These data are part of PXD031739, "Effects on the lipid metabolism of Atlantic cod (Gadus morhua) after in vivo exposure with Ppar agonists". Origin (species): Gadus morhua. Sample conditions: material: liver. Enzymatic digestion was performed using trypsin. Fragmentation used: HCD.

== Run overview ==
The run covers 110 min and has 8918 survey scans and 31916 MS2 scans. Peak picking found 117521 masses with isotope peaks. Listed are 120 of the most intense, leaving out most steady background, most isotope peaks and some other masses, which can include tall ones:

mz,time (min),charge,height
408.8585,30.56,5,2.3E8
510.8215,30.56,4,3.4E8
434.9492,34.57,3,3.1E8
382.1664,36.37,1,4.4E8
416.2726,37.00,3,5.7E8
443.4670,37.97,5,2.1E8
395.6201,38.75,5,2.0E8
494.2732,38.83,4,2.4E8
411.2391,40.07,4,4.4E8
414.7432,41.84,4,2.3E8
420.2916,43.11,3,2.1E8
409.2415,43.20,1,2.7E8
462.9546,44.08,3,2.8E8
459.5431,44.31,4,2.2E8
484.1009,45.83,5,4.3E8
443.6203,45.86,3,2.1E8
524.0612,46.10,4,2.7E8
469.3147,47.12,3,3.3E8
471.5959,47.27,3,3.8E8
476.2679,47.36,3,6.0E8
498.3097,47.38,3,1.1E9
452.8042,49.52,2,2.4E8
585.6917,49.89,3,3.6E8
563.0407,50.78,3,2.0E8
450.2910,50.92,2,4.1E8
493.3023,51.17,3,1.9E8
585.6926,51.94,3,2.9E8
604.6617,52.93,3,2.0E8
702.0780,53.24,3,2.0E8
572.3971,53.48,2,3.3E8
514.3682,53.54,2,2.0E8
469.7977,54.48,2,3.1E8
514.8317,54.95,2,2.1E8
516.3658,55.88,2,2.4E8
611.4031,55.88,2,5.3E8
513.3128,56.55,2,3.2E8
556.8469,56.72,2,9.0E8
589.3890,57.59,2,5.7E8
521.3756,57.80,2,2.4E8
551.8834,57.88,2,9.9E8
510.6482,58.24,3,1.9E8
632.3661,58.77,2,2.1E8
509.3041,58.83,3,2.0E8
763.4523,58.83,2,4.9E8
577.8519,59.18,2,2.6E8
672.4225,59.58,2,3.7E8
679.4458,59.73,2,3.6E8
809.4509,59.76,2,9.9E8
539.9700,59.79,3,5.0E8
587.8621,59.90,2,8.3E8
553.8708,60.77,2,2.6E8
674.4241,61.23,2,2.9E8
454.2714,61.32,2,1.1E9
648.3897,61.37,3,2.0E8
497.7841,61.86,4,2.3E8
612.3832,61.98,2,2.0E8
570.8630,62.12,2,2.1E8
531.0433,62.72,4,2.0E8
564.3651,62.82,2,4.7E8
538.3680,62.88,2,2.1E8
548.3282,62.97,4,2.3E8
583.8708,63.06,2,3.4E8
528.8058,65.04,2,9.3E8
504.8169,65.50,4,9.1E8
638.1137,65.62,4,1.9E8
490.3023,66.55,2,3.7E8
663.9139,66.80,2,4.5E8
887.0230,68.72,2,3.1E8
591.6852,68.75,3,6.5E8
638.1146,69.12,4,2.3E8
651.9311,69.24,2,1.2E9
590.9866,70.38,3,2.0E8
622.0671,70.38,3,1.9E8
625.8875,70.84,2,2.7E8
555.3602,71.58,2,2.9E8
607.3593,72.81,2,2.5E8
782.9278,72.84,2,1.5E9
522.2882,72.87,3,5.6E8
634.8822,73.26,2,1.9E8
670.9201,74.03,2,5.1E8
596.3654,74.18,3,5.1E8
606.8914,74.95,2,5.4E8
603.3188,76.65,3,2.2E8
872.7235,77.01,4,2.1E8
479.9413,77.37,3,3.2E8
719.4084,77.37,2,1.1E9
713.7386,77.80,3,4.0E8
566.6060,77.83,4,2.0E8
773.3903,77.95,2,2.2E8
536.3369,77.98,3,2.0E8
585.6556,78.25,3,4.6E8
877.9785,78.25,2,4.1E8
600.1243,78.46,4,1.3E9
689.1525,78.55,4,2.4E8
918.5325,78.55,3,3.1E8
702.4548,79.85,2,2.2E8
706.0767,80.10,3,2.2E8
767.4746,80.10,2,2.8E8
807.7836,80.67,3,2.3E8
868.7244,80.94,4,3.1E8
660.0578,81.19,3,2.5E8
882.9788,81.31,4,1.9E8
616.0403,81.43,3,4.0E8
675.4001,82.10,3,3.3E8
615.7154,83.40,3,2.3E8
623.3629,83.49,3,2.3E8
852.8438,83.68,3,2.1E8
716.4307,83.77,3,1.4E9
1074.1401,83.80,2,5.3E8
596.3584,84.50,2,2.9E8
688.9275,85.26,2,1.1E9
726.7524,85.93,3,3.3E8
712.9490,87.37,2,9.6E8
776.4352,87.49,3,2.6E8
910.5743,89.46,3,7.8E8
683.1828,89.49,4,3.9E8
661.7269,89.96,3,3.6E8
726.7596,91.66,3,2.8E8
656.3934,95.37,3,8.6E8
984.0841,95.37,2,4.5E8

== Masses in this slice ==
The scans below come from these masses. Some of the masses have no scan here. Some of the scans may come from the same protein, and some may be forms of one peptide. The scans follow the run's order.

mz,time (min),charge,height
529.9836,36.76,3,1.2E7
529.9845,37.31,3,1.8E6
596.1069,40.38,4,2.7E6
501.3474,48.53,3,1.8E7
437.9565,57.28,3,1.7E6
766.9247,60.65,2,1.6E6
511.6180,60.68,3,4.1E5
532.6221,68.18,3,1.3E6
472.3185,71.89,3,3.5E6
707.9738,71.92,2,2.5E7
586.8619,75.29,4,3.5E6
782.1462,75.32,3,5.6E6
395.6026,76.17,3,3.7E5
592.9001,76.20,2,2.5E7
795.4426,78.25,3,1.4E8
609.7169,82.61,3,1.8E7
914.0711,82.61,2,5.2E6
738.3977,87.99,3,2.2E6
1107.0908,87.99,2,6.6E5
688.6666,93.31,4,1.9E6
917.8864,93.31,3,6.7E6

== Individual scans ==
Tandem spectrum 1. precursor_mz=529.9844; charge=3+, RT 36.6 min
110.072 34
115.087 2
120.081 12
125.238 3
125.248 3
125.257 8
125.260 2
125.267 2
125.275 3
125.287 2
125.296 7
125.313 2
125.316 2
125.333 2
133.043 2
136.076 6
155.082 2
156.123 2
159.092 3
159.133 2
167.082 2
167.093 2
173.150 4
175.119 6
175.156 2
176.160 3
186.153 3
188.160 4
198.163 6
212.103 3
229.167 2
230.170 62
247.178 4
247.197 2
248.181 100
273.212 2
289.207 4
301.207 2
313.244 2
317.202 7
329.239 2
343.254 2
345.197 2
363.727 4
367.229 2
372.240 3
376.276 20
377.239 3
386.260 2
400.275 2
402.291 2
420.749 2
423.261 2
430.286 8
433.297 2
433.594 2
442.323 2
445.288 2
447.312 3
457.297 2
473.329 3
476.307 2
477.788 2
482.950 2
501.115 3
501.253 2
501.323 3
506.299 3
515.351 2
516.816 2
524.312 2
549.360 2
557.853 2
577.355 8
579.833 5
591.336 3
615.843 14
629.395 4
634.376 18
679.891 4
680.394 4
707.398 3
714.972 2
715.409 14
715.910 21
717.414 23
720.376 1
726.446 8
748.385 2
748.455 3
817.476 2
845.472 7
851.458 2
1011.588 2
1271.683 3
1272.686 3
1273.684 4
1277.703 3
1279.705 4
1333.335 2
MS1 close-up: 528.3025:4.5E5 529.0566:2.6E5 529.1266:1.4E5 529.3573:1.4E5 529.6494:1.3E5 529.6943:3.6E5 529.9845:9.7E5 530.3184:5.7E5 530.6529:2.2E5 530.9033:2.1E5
Interpreted peaks: intact tag = 230.170, y1 = 376.276, b4 = 634.376, immonium F = 120.081, y4-NH3 = 726.446, b2 = 430.286, b3 = 577.355, b1 = 317.202, b6 = 845.472, y8++ = 579.833, y4-NH3++ = 363.727, a1 = 289.207, y3-NH3 = 629.395, y7++ = 506.299, y4++ = 372.240, a6 = 817.476, y2-NH3 = 515.351, a3 = 549.360, a2 = 402.291, y6++ = 477.788, y5-NH3++ = 420.749, prec-NH3+++ = 524.312, y7 = 1011.588
Suggested sequence: (tmt)-SLFGPNPNRK(tmt) (99%)
Protein: ATPase H+ transporting V1 subunit E1a (atp6v1e1a, A0A8C4Z5B3)

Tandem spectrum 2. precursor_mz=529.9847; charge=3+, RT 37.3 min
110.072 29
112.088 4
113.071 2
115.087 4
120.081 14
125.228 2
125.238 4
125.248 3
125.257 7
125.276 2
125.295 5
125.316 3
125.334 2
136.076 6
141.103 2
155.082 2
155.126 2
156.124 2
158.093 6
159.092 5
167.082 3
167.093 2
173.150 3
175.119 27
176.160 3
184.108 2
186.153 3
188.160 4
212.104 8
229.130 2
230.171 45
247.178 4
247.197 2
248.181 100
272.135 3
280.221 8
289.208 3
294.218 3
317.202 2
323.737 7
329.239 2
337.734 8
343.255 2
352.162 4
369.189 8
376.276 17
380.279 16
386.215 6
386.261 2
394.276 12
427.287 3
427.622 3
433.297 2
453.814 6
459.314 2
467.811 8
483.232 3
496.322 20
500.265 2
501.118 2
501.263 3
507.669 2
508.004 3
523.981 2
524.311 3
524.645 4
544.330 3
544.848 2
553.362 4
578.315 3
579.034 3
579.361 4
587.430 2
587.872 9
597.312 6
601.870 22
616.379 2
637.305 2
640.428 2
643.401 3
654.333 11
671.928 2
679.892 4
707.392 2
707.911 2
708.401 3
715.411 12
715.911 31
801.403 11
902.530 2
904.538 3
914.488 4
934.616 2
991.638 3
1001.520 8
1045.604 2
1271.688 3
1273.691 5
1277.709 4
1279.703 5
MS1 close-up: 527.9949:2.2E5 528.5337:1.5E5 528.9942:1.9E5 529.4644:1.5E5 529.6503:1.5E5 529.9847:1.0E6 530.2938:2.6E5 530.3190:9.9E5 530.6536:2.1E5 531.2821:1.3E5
Interpreted peaks: intact tag = 230.171, y1 = 175.119, b7++ = 601.870, b5++ = 496.322, immonium F = 120.081, b3++ = 394.276, y7 = 801.403, y6 = 654.333, y3-NH3 = 369.189, y9 = 1001.520, b2++ = 337.734, b4++ = 467.811, y1-NH3 = 158.093, y5 = 597.312, y3 = 386.215, y8 = 914.488, prec-NH3+++ M+1 = 524.645, immonium R-NH3 = 112.088, y9++ = 501.263, b1++ = 294.218, y2-NH3 = 272.135, b5 = 991.638, prec-NH3+++ = 524.311, y4-NH3 = 483.232, y6-NH3 = 637.305, b4 = 934.616, b6++ = 544.848, prec-H2O+++ = 523.981, b1 = 587.430
Suggested sequence: (tmt)-K(tmt)SLFGPNPNR (99%)
Protein: ATPase H+ transporting V1 subunit E1a (atp6v1e1a, A0A8C4Z5B3)

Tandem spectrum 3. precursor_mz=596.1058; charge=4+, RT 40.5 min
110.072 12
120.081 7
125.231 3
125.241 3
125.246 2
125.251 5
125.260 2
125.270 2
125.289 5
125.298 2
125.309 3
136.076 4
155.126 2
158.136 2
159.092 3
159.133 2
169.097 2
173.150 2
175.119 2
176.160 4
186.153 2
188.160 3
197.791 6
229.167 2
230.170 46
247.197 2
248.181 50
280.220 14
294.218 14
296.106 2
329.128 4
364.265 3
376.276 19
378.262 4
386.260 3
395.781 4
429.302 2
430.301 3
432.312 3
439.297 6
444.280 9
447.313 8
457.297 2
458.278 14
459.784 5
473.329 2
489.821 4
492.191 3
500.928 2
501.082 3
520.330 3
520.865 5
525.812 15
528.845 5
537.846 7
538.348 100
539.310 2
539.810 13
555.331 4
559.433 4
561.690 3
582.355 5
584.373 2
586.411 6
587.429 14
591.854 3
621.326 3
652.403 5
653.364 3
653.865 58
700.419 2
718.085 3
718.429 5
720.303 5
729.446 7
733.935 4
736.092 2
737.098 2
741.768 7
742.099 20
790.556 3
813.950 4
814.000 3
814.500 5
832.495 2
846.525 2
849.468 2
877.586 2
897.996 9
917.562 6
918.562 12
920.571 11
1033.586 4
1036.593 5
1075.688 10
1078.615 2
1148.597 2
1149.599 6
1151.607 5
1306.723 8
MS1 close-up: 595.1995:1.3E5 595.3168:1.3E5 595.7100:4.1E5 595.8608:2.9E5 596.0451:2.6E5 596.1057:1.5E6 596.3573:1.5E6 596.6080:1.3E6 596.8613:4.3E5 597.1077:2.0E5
Interpreted peaks: y6++ = 538.348, b7++ = 653.865, intact tag = 230.170, y1 = 376.276, b1 = 587.429, b1++ = 294.218, b4++ = 458.278, b5++ = 539.810, y6 = 1075.688, y12++ = 897.996, b7 = 1306.723, y4++ = 439.297, internal PAC(cam)YLD = 720.303, y8++ = 652.403, immonium Y = 136.076, b3++ = 378.262, y5++ = 489.821, internal PAC(cam) = 329.128, a1 = 559.433, y10++ = 813.950, y9++ = 733.935, y3++ = 395.781, internal PAC(cam)Y = 492.191, prec-NH3++++ = 591.854, y3 = 790.556, internal PTSGK(tmt) = 700.419, y4 = 877.586, y11++ = 849.468, b5 = 1078.615, internal PA = 169.097
Suggested sequence: (tmt)-K(tmt)PAC(cam)YLDPTSGK(tmt)K(tmt) (99%)
Protein: Desmoplakin a (dsp, A0A8C4ZFX7)

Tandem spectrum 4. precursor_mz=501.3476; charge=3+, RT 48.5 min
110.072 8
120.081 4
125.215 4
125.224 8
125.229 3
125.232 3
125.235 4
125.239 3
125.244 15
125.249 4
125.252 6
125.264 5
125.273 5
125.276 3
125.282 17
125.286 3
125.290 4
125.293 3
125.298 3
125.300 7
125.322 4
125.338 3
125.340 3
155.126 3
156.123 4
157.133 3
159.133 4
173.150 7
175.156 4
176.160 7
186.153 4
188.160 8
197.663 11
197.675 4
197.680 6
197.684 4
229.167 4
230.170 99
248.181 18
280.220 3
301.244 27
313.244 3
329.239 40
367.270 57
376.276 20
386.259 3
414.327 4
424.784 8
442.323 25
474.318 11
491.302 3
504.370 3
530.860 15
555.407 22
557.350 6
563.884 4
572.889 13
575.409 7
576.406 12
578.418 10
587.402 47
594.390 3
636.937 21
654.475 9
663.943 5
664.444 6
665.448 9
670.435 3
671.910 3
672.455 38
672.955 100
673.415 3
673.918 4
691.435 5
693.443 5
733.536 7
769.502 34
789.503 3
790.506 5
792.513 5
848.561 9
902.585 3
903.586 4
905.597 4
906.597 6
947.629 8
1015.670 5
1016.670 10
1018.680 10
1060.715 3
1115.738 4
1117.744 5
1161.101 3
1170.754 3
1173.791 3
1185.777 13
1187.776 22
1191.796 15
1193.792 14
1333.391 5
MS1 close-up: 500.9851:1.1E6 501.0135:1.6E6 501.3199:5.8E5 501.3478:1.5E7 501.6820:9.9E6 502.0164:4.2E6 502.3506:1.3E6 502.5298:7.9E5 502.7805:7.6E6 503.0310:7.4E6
Interpreted peaks: intact tag = 230.170, y2++ = 367.270, y6++ = 587.402, b1 = 329.239, b5 = 769.502, a1 = 301.244, b2 = 442.323, b3 = 555.407, y1 = 376.276, y5++ = 530.860, y4++ = 474.318, b4 = 654.475, y3 = 848.561, y4 = 947.629, y3++ = 424.784, y2 = 733.536, b6++ = 563.884, a2 = 414.327, y5 = 1060.715, y6 = 1173.791
Suggested sequence: (tmt)-VLLVDK(tmt)K(tmt) (99%)
Protein: Desmoplakin a (dsp, A0A8C4ZFX7)

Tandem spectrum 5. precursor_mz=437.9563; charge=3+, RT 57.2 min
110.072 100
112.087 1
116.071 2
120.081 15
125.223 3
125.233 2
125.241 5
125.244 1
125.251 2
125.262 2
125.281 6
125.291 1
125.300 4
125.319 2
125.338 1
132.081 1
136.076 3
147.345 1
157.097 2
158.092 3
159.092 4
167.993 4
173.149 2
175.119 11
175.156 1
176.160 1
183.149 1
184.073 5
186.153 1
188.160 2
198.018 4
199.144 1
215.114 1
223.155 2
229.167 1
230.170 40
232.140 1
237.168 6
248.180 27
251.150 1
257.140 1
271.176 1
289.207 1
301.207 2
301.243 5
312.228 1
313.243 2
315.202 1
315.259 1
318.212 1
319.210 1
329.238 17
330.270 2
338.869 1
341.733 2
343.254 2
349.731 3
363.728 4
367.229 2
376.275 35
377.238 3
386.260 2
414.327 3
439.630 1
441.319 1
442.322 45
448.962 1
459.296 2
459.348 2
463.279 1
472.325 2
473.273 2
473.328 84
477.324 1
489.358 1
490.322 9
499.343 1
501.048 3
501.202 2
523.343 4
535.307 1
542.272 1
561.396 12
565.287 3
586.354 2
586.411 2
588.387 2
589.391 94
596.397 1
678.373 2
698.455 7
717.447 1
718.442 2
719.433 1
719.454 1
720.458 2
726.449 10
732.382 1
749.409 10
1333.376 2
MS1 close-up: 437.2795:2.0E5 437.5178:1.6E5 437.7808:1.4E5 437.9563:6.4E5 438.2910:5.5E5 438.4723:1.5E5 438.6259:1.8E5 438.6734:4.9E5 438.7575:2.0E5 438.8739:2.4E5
Interpreted peaks: immonium H = 110.072, b3 = 589.391, y2 = 473.328, b2 = 442.322, intact tag = 230.170, y1 = 376.275, b1 = 329.238, immonium F = 120.081, a3 = 561.396, b4 = 726.449, a4 = 698.455, y2++ = 237.168, a1 = 301.243, b4++ = 363.728, a2 = 414.327, y3 = 586.411, internal HI-CO = 223.155, internal HI = 251.150
Suggested sequence: (tmt)-VLFHIPK(tmt) (80%)
Protein: non-specific serine/threonine protein kinase (A0A8C5BXZ0), if the peptide is right

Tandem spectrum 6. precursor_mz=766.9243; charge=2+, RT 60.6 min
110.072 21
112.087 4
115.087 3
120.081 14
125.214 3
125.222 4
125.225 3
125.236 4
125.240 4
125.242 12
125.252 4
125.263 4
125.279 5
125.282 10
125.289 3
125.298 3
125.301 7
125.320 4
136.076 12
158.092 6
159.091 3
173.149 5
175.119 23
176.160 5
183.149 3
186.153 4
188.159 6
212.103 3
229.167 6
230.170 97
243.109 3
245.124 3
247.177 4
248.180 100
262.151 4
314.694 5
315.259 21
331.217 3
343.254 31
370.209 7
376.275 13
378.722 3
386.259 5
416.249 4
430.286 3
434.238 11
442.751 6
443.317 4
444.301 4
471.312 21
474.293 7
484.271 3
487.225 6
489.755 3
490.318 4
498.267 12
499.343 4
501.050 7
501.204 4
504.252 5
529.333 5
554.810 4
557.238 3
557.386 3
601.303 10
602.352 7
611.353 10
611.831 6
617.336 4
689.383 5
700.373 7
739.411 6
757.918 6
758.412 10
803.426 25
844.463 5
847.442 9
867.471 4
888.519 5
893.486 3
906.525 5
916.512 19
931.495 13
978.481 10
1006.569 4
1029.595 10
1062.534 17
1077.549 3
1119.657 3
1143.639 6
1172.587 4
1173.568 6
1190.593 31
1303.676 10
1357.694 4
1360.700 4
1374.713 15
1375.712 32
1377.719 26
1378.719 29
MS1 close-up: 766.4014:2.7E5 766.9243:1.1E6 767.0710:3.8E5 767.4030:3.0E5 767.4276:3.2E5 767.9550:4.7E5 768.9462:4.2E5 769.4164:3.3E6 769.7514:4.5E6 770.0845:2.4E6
Interpreted peaks: intact tag = 230.170, b1 = 343.254, y10 = 1190.593, b5 = 803.426, y1 = 175.119, b2 = 471.312, a1 = 315.259, b6 = 916.512, y9 = 1062.534, y8 = 931.495, b7 = 1029.595, prec-NH3++ = 758.412, b3 = 602.352, y1-NH3 = 158.092, y4-NH3 = 487.225, y10-NH3 = 1173.568, prec-H2O++ = 757.918, b8 = 1143.639, y7 = 844.463, b4 = 689.383, a6 = 888.519, y4 = 504.252, immonium R-NH3 = 112.087, y5 = 617.336, y2 = 262.151, a2 = 443.317, y10-H2O = 1172.587, y2-NH3 = 245.124
Suggested sequence: (tmt)-IQMSNLLNQSR (99%)
Protein: ATPase H+ transporting V1 subunit E1a (atp6v1e1a, A0A8C4Z5B3)

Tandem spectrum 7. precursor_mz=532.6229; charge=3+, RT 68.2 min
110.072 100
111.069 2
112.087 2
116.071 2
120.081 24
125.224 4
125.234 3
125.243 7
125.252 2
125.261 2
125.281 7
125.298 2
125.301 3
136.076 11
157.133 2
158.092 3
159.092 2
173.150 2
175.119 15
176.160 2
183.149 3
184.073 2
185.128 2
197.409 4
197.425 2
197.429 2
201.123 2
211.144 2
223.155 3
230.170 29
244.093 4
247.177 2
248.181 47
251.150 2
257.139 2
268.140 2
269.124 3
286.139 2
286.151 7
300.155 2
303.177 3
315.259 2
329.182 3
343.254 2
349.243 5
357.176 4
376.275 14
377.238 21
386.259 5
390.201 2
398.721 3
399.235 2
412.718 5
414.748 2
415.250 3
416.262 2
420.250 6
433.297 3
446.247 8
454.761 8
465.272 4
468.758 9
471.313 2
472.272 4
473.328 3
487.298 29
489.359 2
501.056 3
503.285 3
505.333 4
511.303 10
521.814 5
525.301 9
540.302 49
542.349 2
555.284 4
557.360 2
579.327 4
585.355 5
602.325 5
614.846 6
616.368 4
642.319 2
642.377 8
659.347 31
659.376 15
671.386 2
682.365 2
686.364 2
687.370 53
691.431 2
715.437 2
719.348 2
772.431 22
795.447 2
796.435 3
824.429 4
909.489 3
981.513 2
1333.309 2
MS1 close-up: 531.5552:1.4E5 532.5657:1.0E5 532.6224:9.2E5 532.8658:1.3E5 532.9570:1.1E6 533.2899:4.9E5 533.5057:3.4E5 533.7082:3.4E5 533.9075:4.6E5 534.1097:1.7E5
Interpreted peaks: immonium H = 110.072, b3 = 687.370, b2 = 540.302, y6 = 659.347, intact tag = 230.170, y4 = 487.298, immonium F = 120.081, y7 = 772.431, b1 = 377.238, y1 = 175.119, a3 = 659.376, immonium Y = 136.076, y8-H2O++ = 446.247, y2-NH3 = 286.151, a1 = 349.243, b4++ = 412.718, y5 = 602.325, b7++ = 555.284, internal GDA = 244.093, internal LGDA = 357.176, b4 = 824.429, y1-NH3 = 158.092, y8 = 909.489, internal HL-CO = 223.155, y2 = 303.177, a4 = 796.435, internal AL-CO = 157.133, internal LGD = 286.139, internal HL = 251.150, immonium R-NH3 = 112.087, internal AL = 185.128, y3 = 416.262, internal DAL = 300.155, y6-NH3 = 642.319, y3-NH3 = 399.235
Suggested sequence: (tmt)-FYFHLGDALQR (99%)
Protein: Un-named hu7910 (unm_hu7910, A0A8C5B562)

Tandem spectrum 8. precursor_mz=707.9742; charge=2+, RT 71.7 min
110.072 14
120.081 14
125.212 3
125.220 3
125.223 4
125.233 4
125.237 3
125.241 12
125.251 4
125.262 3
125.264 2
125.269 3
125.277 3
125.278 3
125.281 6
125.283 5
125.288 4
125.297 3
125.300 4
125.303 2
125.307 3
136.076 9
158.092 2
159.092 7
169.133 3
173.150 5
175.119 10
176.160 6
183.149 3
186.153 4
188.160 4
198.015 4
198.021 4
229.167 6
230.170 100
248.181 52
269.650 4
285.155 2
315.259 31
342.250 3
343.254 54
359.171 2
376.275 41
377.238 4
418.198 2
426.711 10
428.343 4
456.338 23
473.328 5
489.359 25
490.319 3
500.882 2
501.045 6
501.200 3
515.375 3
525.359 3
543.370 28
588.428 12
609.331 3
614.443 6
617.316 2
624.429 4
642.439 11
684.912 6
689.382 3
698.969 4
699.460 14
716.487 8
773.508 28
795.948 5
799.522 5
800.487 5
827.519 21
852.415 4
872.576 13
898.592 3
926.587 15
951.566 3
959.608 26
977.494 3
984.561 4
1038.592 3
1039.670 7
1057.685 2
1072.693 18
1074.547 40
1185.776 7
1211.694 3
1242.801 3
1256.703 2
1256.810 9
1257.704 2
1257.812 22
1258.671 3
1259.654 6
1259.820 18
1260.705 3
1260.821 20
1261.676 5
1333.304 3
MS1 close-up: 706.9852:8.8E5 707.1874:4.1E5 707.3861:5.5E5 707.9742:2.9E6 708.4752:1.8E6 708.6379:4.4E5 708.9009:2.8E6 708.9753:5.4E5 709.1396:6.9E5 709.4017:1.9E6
Interpreted peaks: intact tag = 230.170, b1 = 343.254, y1 = 376.275, a1 = 315.259, y5 = 773.508, b3 = 543.370, y7 = 959.608, y2 = 489.359, b2 = 456.338, b6 = 827.519, y8 = 1072.693, b7 = 926.587, b5 = 699.460, y6 = 872.576, y3 = 588.428, b4 = 642.439, y4 = 716.487, b8 = 1039.670, a4 = 614.443, a6 = 799.522, prec-H2O++ = 698.969, a2 = 428.343, b4-H2O = 624.429, b3-H2O = 525.359, a3 = 515.375, a7 = 898.592, internal VGQ = 285.155
Suggested sequence: (tmt)-LLSVGQVLK(tmt) (99%)
Protein: Desmoplakin a (dsp, A0A8C4ZFX7)
Likely also present: (tmt)-LPGGFVWNAAR/2 at m/z 708.90, with y1 = 175.119, y5 = 617.316, b6 = 800.487, y9 = 977.494, y10 = 1074.547

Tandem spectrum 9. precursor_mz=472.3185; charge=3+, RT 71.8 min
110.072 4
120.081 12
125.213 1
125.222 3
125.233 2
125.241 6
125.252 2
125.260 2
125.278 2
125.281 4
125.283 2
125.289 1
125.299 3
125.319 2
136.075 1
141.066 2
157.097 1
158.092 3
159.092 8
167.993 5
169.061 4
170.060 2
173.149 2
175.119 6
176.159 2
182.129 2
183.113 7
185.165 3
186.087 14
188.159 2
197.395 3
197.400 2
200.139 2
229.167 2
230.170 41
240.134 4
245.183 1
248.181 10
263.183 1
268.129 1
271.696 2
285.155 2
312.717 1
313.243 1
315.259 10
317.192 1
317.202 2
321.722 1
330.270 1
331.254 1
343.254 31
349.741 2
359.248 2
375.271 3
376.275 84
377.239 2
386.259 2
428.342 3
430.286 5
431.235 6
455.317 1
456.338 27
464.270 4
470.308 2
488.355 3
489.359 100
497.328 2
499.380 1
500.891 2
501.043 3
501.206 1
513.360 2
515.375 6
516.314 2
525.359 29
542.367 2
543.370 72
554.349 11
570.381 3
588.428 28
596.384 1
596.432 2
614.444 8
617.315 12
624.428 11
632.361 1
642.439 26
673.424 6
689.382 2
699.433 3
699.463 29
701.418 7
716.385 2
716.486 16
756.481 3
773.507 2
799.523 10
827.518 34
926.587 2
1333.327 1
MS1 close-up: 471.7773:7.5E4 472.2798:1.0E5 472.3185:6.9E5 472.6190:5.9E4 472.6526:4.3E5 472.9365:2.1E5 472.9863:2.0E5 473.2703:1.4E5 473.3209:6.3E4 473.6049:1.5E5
The same neutral mass as scan 8, at another charge and at about the same time. Recurring here: that scan's b5, b6, b7, y1, y2, y3, y4 and y5.
Interpreted peaks: y2 = 489.359, y1 = 376.275, b3 = 543.370, intact tag = 230.170, b6 = 827.518, b1 = 343.254, b3-H2O = 525.359, b5 = 699.463, y3 = 588.428, b2 = 456.338, b4 = 642.439, y4 = 716.486, internal GQ = 186.087, b4-H2O = 624.428, a1 = 315.259, a6 = 799.523, a4 = 614.444, a3 = 515.375, internal GQ-CO = 158.092, a2 = 428.342, y5-NH3 = 756.481, y5 = 773.507, internal VGQ = 285.155, y1-NH3 = 359.248, b7 = 926.587, internal VG = 157.097, y2++ = 245.183
Suggested sequence: (tmt)-LLSVGQVLK(tmt) (99%)
Protein: Desmoplakin a (dsp, A0A8C4ZFX7)

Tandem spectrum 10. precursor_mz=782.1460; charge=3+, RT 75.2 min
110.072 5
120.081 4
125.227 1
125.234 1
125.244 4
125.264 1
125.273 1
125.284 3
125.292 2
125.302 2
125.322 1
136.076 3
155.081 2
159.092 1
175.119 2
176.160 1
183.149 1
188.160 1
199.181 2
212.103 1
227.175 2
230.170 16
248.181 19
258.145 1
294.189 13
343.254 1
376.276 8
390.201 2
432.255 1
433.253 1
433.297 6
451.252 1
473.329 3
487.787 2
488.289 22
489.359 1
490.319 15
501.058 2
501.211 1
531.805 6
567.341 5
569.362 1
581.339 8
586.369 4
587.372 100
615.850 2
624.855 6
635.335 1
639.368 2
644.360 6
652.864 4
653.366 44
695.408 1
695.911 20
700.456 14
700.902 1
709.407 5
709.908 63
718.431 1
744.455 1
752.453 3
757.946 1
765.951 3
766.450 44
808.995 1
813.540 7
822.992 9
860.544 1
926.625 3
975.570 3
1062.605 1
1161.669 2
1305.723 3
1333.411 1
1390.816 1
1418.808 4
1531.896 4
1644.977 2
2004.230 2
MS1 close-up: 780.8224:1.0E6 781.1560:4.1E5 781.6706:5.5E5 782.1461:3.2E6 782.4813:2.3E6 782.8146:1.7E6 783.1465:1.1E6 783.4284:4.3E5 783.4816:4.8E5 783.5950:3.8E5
Interpreted peaks: y4 = 587.372, b9++ = 709.908, b8++ = 653.366, b10++ = 766.450, b4++ = 488.289, intact tag = 230.170, y3 = 490.319, y5 = 700.456, y4++ = 294.189, b11++ = 822.992, b6++ = 581.339, y1 = 376.276, y6 = 813.540, b5++ = 531.805, b8-H2O++ = 644.360, b7++ = 624.855, y2 = 433.297, b9 = 1418.808, b10 = 1531.896, b8 = 1305.723, b4 = 975.570, y7 = 926.625, b7-H2O++ = 615.850, internal LL = 227.175, b11 = 1644.977, internal LL-CO = 199.181, b6 = 1161.669, b1 = 390.201, internal PG = 155.081, a9 = 1390.816, b9-H2O++ = 700.902, b5 = 1062.605, y4-H2O = 569.362, internal PGG = 212.103, internal SGL = 258.145, b3 = 860.544
Suggested sequence: (tmt)-C(cam)K(tmt)IDSVSGLLLLPGGK(tmt) (99%)
Protein: Desmoplakin a (dsp, A0A8C4ZFX7)

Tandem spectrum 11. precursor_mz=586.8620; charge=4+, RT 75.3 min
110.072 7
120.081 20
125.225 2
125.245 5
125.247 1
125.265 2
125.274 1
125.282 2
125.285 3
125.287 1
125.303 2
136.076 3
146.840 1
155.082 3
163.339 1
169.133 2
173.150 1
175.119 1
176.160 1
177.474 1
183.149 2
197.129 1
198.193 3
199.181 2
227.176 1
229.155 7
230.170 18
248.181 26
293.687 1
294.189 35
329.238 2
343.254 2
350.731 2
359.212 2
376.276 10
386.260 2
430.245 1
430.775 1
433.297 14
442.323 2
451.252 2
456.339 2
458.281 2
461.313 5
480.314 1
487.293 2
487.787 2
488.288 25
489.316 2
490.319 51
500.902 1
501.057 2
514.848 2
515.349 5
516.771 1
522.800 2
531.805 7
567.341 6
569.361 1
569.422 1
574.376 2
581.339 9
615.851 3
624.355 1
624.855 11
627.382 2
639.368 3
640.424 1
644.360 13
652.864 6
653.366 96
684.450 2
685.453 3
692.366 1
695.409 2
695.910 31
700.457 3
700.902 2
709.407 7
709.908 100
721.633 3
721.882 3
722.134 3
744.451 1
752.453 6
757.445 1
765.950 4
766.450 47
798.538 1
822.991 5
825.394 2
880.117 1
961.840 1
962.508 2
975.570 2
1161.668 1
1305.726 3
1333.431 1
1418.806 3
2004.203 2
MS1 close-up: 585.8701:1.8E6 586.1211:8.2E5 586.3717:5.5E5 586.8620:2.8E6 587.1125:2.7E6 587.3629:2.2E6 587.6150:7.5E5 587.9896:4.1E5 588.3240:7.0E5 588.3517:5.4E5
Same neutral mass as scan 10, in a different charge state and at about the same time. Shared peaks include that scan's b9++, b10++, b11++, y1, y2, y3, y4++ and y5.
Interpreted peaks: b9++ = 709.908, b8++ = 653.366, y3 = 490.319, b10++ = 766.450, y4++ = 294.189, b4++ = 488.288, intact tag = 230.170, y2 = 433.297, b8-H2O++ = 644.360, b7++ = 624.855, y1 = 376.276, b6++ = 581.339, b5++ = 531.805, b11++ = 822.991, y5 = 700.457, internal PG = 155.082, b8 = 1305.726, b9 = 1418.806, b7-H2O++ = 615.851, b9-H2O++ = 700.902, internal LL-CO = 199.181, y5++ = 350.731, b5-H2O++ = 522.800, b4 = 975.570, b3++ = 430.775, y4-H2O = 569.361, internal LL = 227.176, b10-H2O++ = 757.445, b6 = 1161.668
Suggested sequence: (tmt)-C(cam)K(tmt)IDSVSGLLLLPGGK(tmt) (99%)
Protein: Desmoplakin a (dsp, A0A8C4ZFX7)

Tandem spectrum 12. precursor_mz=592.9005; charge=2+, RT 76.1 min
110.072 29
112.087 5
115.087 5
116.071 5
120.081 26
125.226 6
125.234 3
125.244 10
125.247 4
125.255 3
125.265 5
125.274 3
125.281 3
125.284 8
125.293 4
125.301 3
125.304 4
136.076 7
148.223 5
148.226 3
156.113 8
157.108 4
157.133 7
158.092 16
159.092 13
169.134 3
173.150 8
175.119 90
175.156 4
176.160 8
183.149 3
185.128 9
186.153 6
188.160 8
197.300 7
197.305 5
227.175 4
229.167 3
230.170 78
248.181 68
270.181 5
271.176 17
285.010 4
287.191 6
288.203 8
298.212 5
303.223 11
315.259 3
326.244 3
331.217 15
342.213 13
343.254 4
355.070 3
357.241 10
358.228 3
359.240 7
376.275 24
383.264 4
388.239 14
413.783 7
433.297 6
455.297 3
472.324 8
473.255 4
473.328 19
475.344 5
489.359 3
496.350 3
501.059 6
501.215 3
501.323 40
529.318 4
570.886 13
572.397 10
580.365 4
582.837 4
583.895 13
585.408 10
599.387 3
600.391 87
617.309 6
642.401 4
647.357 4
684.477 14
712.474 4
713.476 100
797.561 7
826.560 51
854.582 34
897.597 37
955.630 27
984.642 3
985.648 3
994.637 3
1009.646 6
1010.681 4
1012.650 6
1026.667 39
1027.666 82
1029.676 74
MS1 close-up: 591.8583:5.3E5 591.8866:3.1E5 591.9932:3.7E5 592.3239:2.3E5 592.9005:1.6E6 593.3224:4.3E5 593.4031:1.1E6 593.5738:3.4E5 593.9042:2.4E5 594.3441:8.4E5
Interpreted peaks: b5 = 713.476, y1 = 175.119, b4 = 600.391, intact tag = 230.170, b6 = 826.560, b3 = 501.323, b7 = 897.597, y8 = 854.582, a3 = 473.328, y2-NH3 = 271.176, y1-NH3 = 158.092, b1 = 331.217, b2 = 388.239, y6 = 684.477, prec-H2O++ = 583.895, y3-NH3 = 342.213, a1 = 303.223, y5 = 585.408, a4 = 572.397, internal LA = 185.128, y2 = 288.203, y4 = 472.324, y3 = 359.240, internal LA-CO = 157.133, y7 = 797.561, immonium R-NH3 = 112.087, internal LLA = 298.212, internal GLV = 270.181, b8 = 1010.681, internal LL = 227.175, internal GLVL = 383.264, y1-H2O = 157.108, y4-NH3 = 455.297, internal LVL = 326.244
Suggested sequence: (tmt)-TGLVLLALR (99%)
Protein: Desmoplakin a (dsp, A0A8C4ZFX7)

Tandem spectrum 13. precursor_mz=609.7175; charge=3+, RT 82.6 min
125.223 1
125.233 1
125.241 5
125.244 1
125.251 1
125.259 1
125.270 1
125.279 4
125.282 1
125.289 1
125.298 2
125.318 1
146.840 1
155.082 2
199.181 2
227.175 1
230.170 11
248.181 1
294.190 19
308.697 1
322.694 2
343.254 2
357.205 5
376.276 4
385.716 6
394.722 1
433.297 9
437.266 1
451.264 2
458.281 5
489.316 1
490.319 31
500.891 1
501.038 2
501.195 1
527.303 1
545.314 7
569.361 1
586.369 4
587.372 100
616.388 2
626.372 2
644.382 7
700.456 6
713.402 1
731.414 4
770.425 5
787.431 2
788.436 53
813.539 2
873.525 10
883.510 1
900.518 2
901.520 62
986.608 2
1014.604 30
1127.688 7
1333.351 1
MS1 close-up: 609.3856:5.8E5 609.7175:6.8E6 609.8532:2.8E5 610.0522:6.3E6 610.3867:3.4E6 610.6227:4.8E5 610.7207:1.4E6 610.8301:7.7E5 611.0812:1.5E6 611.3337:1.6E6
Compared with scan 10, the neutral mass is about 517.29 Da lighter. Recurring here: that scan's y1, y2, y3, y4, y4++, y5 and y6. Moved by the same mass: that scan's b3 to 343.254 (b1 here), b4 to 458.281 (b2 here), b5 to 545.314 (b3 here), b6 to 644.382 (b4 here), b8 to 788.436 (b6 here).
Interpreted peaks: y4 = 587.372, b7 = 901.520, b6 = 788.436, y3 = 490.319, b8 = 1014.604, y4++ = 294.190, intact tag = 230.170, a7 = 873.525, y2 = 433.297, b9 = 1127.688, b3 = 545.314, b4 = 644.382, y5 = 700.456, b6-H2O = 770.425, b2 = 458.281, y1 = 376.276, b5 = 731.414, b1 = 343.254, internal PG = 155.082, a4 = 616.388, a8 = 986.608, y6 = 813.539, b4-H2O = 626.372, internal LL-CO = 199.181, b7-H2O = 883.510, y4-H2O = 569.361, internal LL = 227.175, b3-H2O = 527.303, b5-H2O = 713.402
Suggested sequence: (tmt)-IDSVSGLLLLPGGK(tmt) (99%)
Protein: Desmoplakin a (dsp, A0A8C4ZFX7)

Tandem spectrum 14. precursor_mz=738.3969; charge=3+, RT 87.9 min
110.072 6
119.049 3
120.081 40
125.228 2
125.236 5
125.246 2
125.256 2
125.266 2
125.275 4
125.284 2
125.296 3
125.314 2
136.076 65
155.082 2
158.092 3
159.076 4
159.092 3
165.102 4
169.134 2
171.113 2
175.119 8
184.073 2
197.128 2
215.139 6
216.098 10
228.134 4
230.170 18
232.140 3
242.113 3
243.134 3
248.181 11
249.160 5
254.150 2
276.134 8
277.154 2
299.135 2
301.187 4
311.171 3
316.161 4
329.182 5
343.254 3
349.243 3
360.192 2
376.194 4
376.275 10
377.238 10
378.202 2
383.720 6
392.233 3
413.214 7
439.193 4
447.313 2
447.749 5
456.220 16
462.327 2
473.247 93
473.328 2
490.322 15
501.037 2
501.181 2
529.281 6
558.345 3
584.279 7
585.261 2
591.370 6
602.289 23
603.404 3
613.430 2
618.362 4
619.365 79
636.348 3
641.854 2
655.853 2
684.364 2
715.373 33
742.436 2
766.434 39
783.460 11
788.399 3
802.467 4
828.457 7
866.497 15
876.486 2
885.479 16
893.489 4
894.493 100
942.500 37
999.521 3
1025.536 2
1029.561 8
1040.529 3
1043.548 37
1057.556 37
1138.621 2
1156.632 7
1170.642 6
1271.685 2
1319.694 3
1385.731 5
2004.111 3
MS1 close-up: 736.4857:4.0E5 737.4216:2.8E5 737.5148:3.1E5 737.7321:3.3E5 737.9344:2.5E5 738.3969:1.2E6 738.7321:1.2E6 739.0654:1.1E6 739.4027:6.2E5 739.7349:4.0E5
Interpreted peaks: b5 = 894.493, y5 = 473.247, b3 = 619.365, immonium Y = 136.076, immonium F = 120.081, b4 = 766.434, b6 = 1057.556, y10 = 942.500, y11 = 1043.548, y7 = 715.373, y6 = 602.289, intact tag = 230.170, y9 = 885.479, y5-NH3 = 456.220, b2 = 490.322, a5 = 866.497, b1 = 377.238, internal TGG = 216.098, a6 = 1029.561, internal FQ = 276.134, y1 = 175.119, y12 = 1156.632, y8 = 828.457, y6-H2O = 584.279, internal LT = 215.139, b7 = 1170.642, a3 = 591.370, internal LTGG = 329.182, b10 = 1385.731, internal YL-CO = 249.160, y4 = 376.194, internal TG = 159.076, internal GGL = 228.134, y2 = 232.140, internal PGS = 242.113, internal LE = 243.134, y1-NH3 = 158.092, a1 = 349.243, y13 = 1319.694, b6-NH3 = 1040.529, internal YLT = 378.202, y11-H2O = 1025.536, internal YLT-H2O = 360.192, y12-H2O = 1138.621, internal LT-H2O = 197.128, y6-NH3 = 585.261, a2 = 462.327, internal PGSG = 299.135, internal PG = 155.082, internal YL = 277.154, b8 = 1271.685, internal GL = 171.113, b5-H2O = 876.486
Suggested sequence: (tmt)-FLEFQYLTGGLLEPGSGR (99%)
Protein: Desmoplakin a (dsp, A0A8C4ZFX7)

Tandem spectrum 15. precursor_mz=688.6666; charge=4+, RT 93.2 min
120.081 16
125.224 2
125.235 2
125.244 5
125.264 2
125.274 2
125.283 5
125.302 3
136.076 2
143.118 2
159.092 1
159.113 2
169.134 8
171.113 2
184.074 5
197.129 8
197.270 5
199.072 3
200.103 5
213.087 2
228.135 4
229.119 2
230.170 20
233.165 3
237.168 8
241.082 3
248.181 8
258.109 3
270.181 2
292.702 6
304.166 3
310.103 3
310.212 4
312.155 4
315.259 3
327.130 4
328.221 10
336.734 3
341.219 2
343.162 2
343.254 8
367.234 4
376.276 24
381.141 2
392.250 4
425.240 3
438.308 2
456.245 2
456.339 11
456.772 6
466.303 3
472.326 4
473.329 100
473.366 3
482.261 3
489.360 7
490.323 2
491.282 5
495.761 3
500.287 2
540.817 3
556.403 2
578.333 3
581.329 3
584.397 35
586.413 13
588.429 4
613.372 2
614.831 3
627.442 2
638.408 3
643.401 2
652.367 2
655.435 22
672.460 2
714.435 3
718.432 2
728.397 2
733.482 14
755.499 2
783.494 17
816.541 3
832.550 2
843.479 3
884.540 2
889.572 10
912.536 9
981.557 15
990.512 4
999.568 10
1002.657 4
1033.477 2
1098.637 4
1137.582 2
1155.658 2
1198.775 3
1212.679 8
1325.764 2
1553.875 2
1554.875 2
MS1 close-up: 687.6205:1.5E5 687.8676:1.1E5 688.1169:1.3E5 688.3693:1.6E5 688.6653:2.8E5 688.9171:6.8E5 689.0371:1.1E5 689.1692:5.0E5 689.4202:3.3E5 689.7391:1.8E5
Interpreted peaks: y2 = 473.329, b3 = 584.397, y1 = 376.276, b4 = 655.435, intact tag = 230.170, b5 = 783.494, immonium F = 120.081, b7-H2O = 981.557, y4 = 733.482, y3 = 586.413, b2 = 456.339, y6 = 889.572, b7 = 999.568, b6 = 912.536, b10 = 1212.679, internal PV-CO = 169.134, b1 = 343.254, internal PV = 197.129, y2++ = 237.168, internal QA = 200.103, internal GGI = 228.135, internal DPV = 312.155, internal PVL = 310.212, y7 = 1002.657, internal PVLG = 367.234, b8 = 1098.637, internal PVLGV = 466.303, internal GVF = 304.166, b4-NH3 = 638.408, y9 = 1198.775, internal IDPV = 425.240, internal QE = 258.109, a1 = 315.259, b9 = 1155.658, b11 = 1325.764, y5 = 832.550, b13 M+1 = 1554.875, a3 = 556.403, internal VLG = 270.181, b13 = 1553.875, internal GGII = 341.219, internal ID = 229.119, internal DP = 213.087, a5 = 755.499, a6 = 884.540, internal GI = 171.113, internal GI-CO = 143.118, internal PVLGVF = 613.372, a4 = 627.442
Suggested sequence: (tmt)-LLQAQESVGGIIDPVLGVFLPK(tmt) (99%)
Protein: Desmoplakin a (dsp, A0A8C4ZFX7)
Likely also present: (tmt)-LQTAAEM(ox)FLEVVLK(tmt)/3 at m/z 689.41, with y2 = 489.360, y3 = 588.429, b4 = 643.401, b5 = 714.435, y5 = 816.541, b6 = 843.479, b7 = 990.512, b8 = 1137.582

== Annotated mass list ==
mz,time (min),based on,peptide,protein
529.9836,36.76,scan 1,(tmt)-SLFGPNPNRK(tmt),atp6v1e1a
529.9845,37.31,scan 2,(tmt)-K(tmt)SLFGPNPNR,atp6v1e1a
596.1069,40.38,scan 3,(tmt)-K(tmt)PAC(cam)YLDPTSGK(tmt)K(tmt),dsp
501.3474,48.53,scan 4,(tmt)-VLLVDK(tmt)K(tmt),dsp
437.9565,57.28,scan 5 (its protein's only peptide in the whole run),(tmt)-VLFHIPK(tmt) (uncertain),"non-specific serine/threonine protein kinase (A0A8C5BXZ0), if the peptide is right (rests on one peptide)"
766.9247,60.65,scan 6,(tmt)-IQMSNLLNQSR,atp6v1e1a
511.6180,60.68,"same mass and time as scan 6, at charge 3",(tmt)-IQMSNLLNQSR,atp6v1e1a
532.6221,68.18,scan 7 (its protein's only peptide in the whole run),(tmt)-FYFHLGDALQR,Un-named hu7910 (A0A8C5B562) (rests on one peptide)
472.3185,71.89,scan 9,(tmt)-LLSVGQVLK(tmt),dsp
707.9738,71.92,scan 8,(tmt)-LLSVGQVLK(tmt),dsp
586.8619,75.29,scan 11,(tmt)-C(cam)K(tmt)IDSVSGLLLLPGGK(tmt),dsp
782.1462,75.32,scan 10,(tmt)-C(cam)K(tmt)IDSVSGLLLLPGGK(tmt),dsp
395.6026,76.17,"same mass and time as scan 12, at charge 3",(tmt)-TGLVLLALR,dsp
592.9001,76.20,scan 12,(tmt)-TGLVLLALR,dsp
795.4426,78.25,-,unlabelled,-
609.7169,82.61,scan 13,(tmt)-IDSVSGLLLLPGGK(tmt),dsp
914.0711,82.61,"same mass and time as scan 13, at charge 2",(tmt)-IDSVSGLLLLPGGK(tmt),dsp
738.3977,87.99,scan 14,(tmt)-FLEFQYLTGGLLEPGSGR,dsp
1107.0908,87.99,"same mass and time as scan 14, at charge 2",(tmt)-FLEFQYLTGGLLEPGSGR,dsp
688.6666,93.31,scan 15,(tmt)-LLQAQESVGGIIDPVLGVFLPK(tmt),dsp
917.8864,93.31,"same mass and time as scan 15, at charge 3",(tmt)-LLQAQESVGGIIDPVLGVFLPK(tmt),dsp

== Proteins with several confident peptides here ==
- Scans 1, 2 and 6: 3 peptides of ATPase H+ transporting V1 subunit E1a (atp6v1e1a, A0A8C4Z5B3). These scans cover residues 85-95 and 228-238 of its 241 residues.
- Scans 3, 4, 8, 9, 10, 11, 12, 13, 14 and 15: 8 peptides of Desmoplakin a (dsp, A0A8C4ZFX7). These scans cover residues 1746-1754, 1766-1787, 1807-1819, 1829-1844, 2079-2087, 2160-2166 and 2369-2386 of its 2509 residues.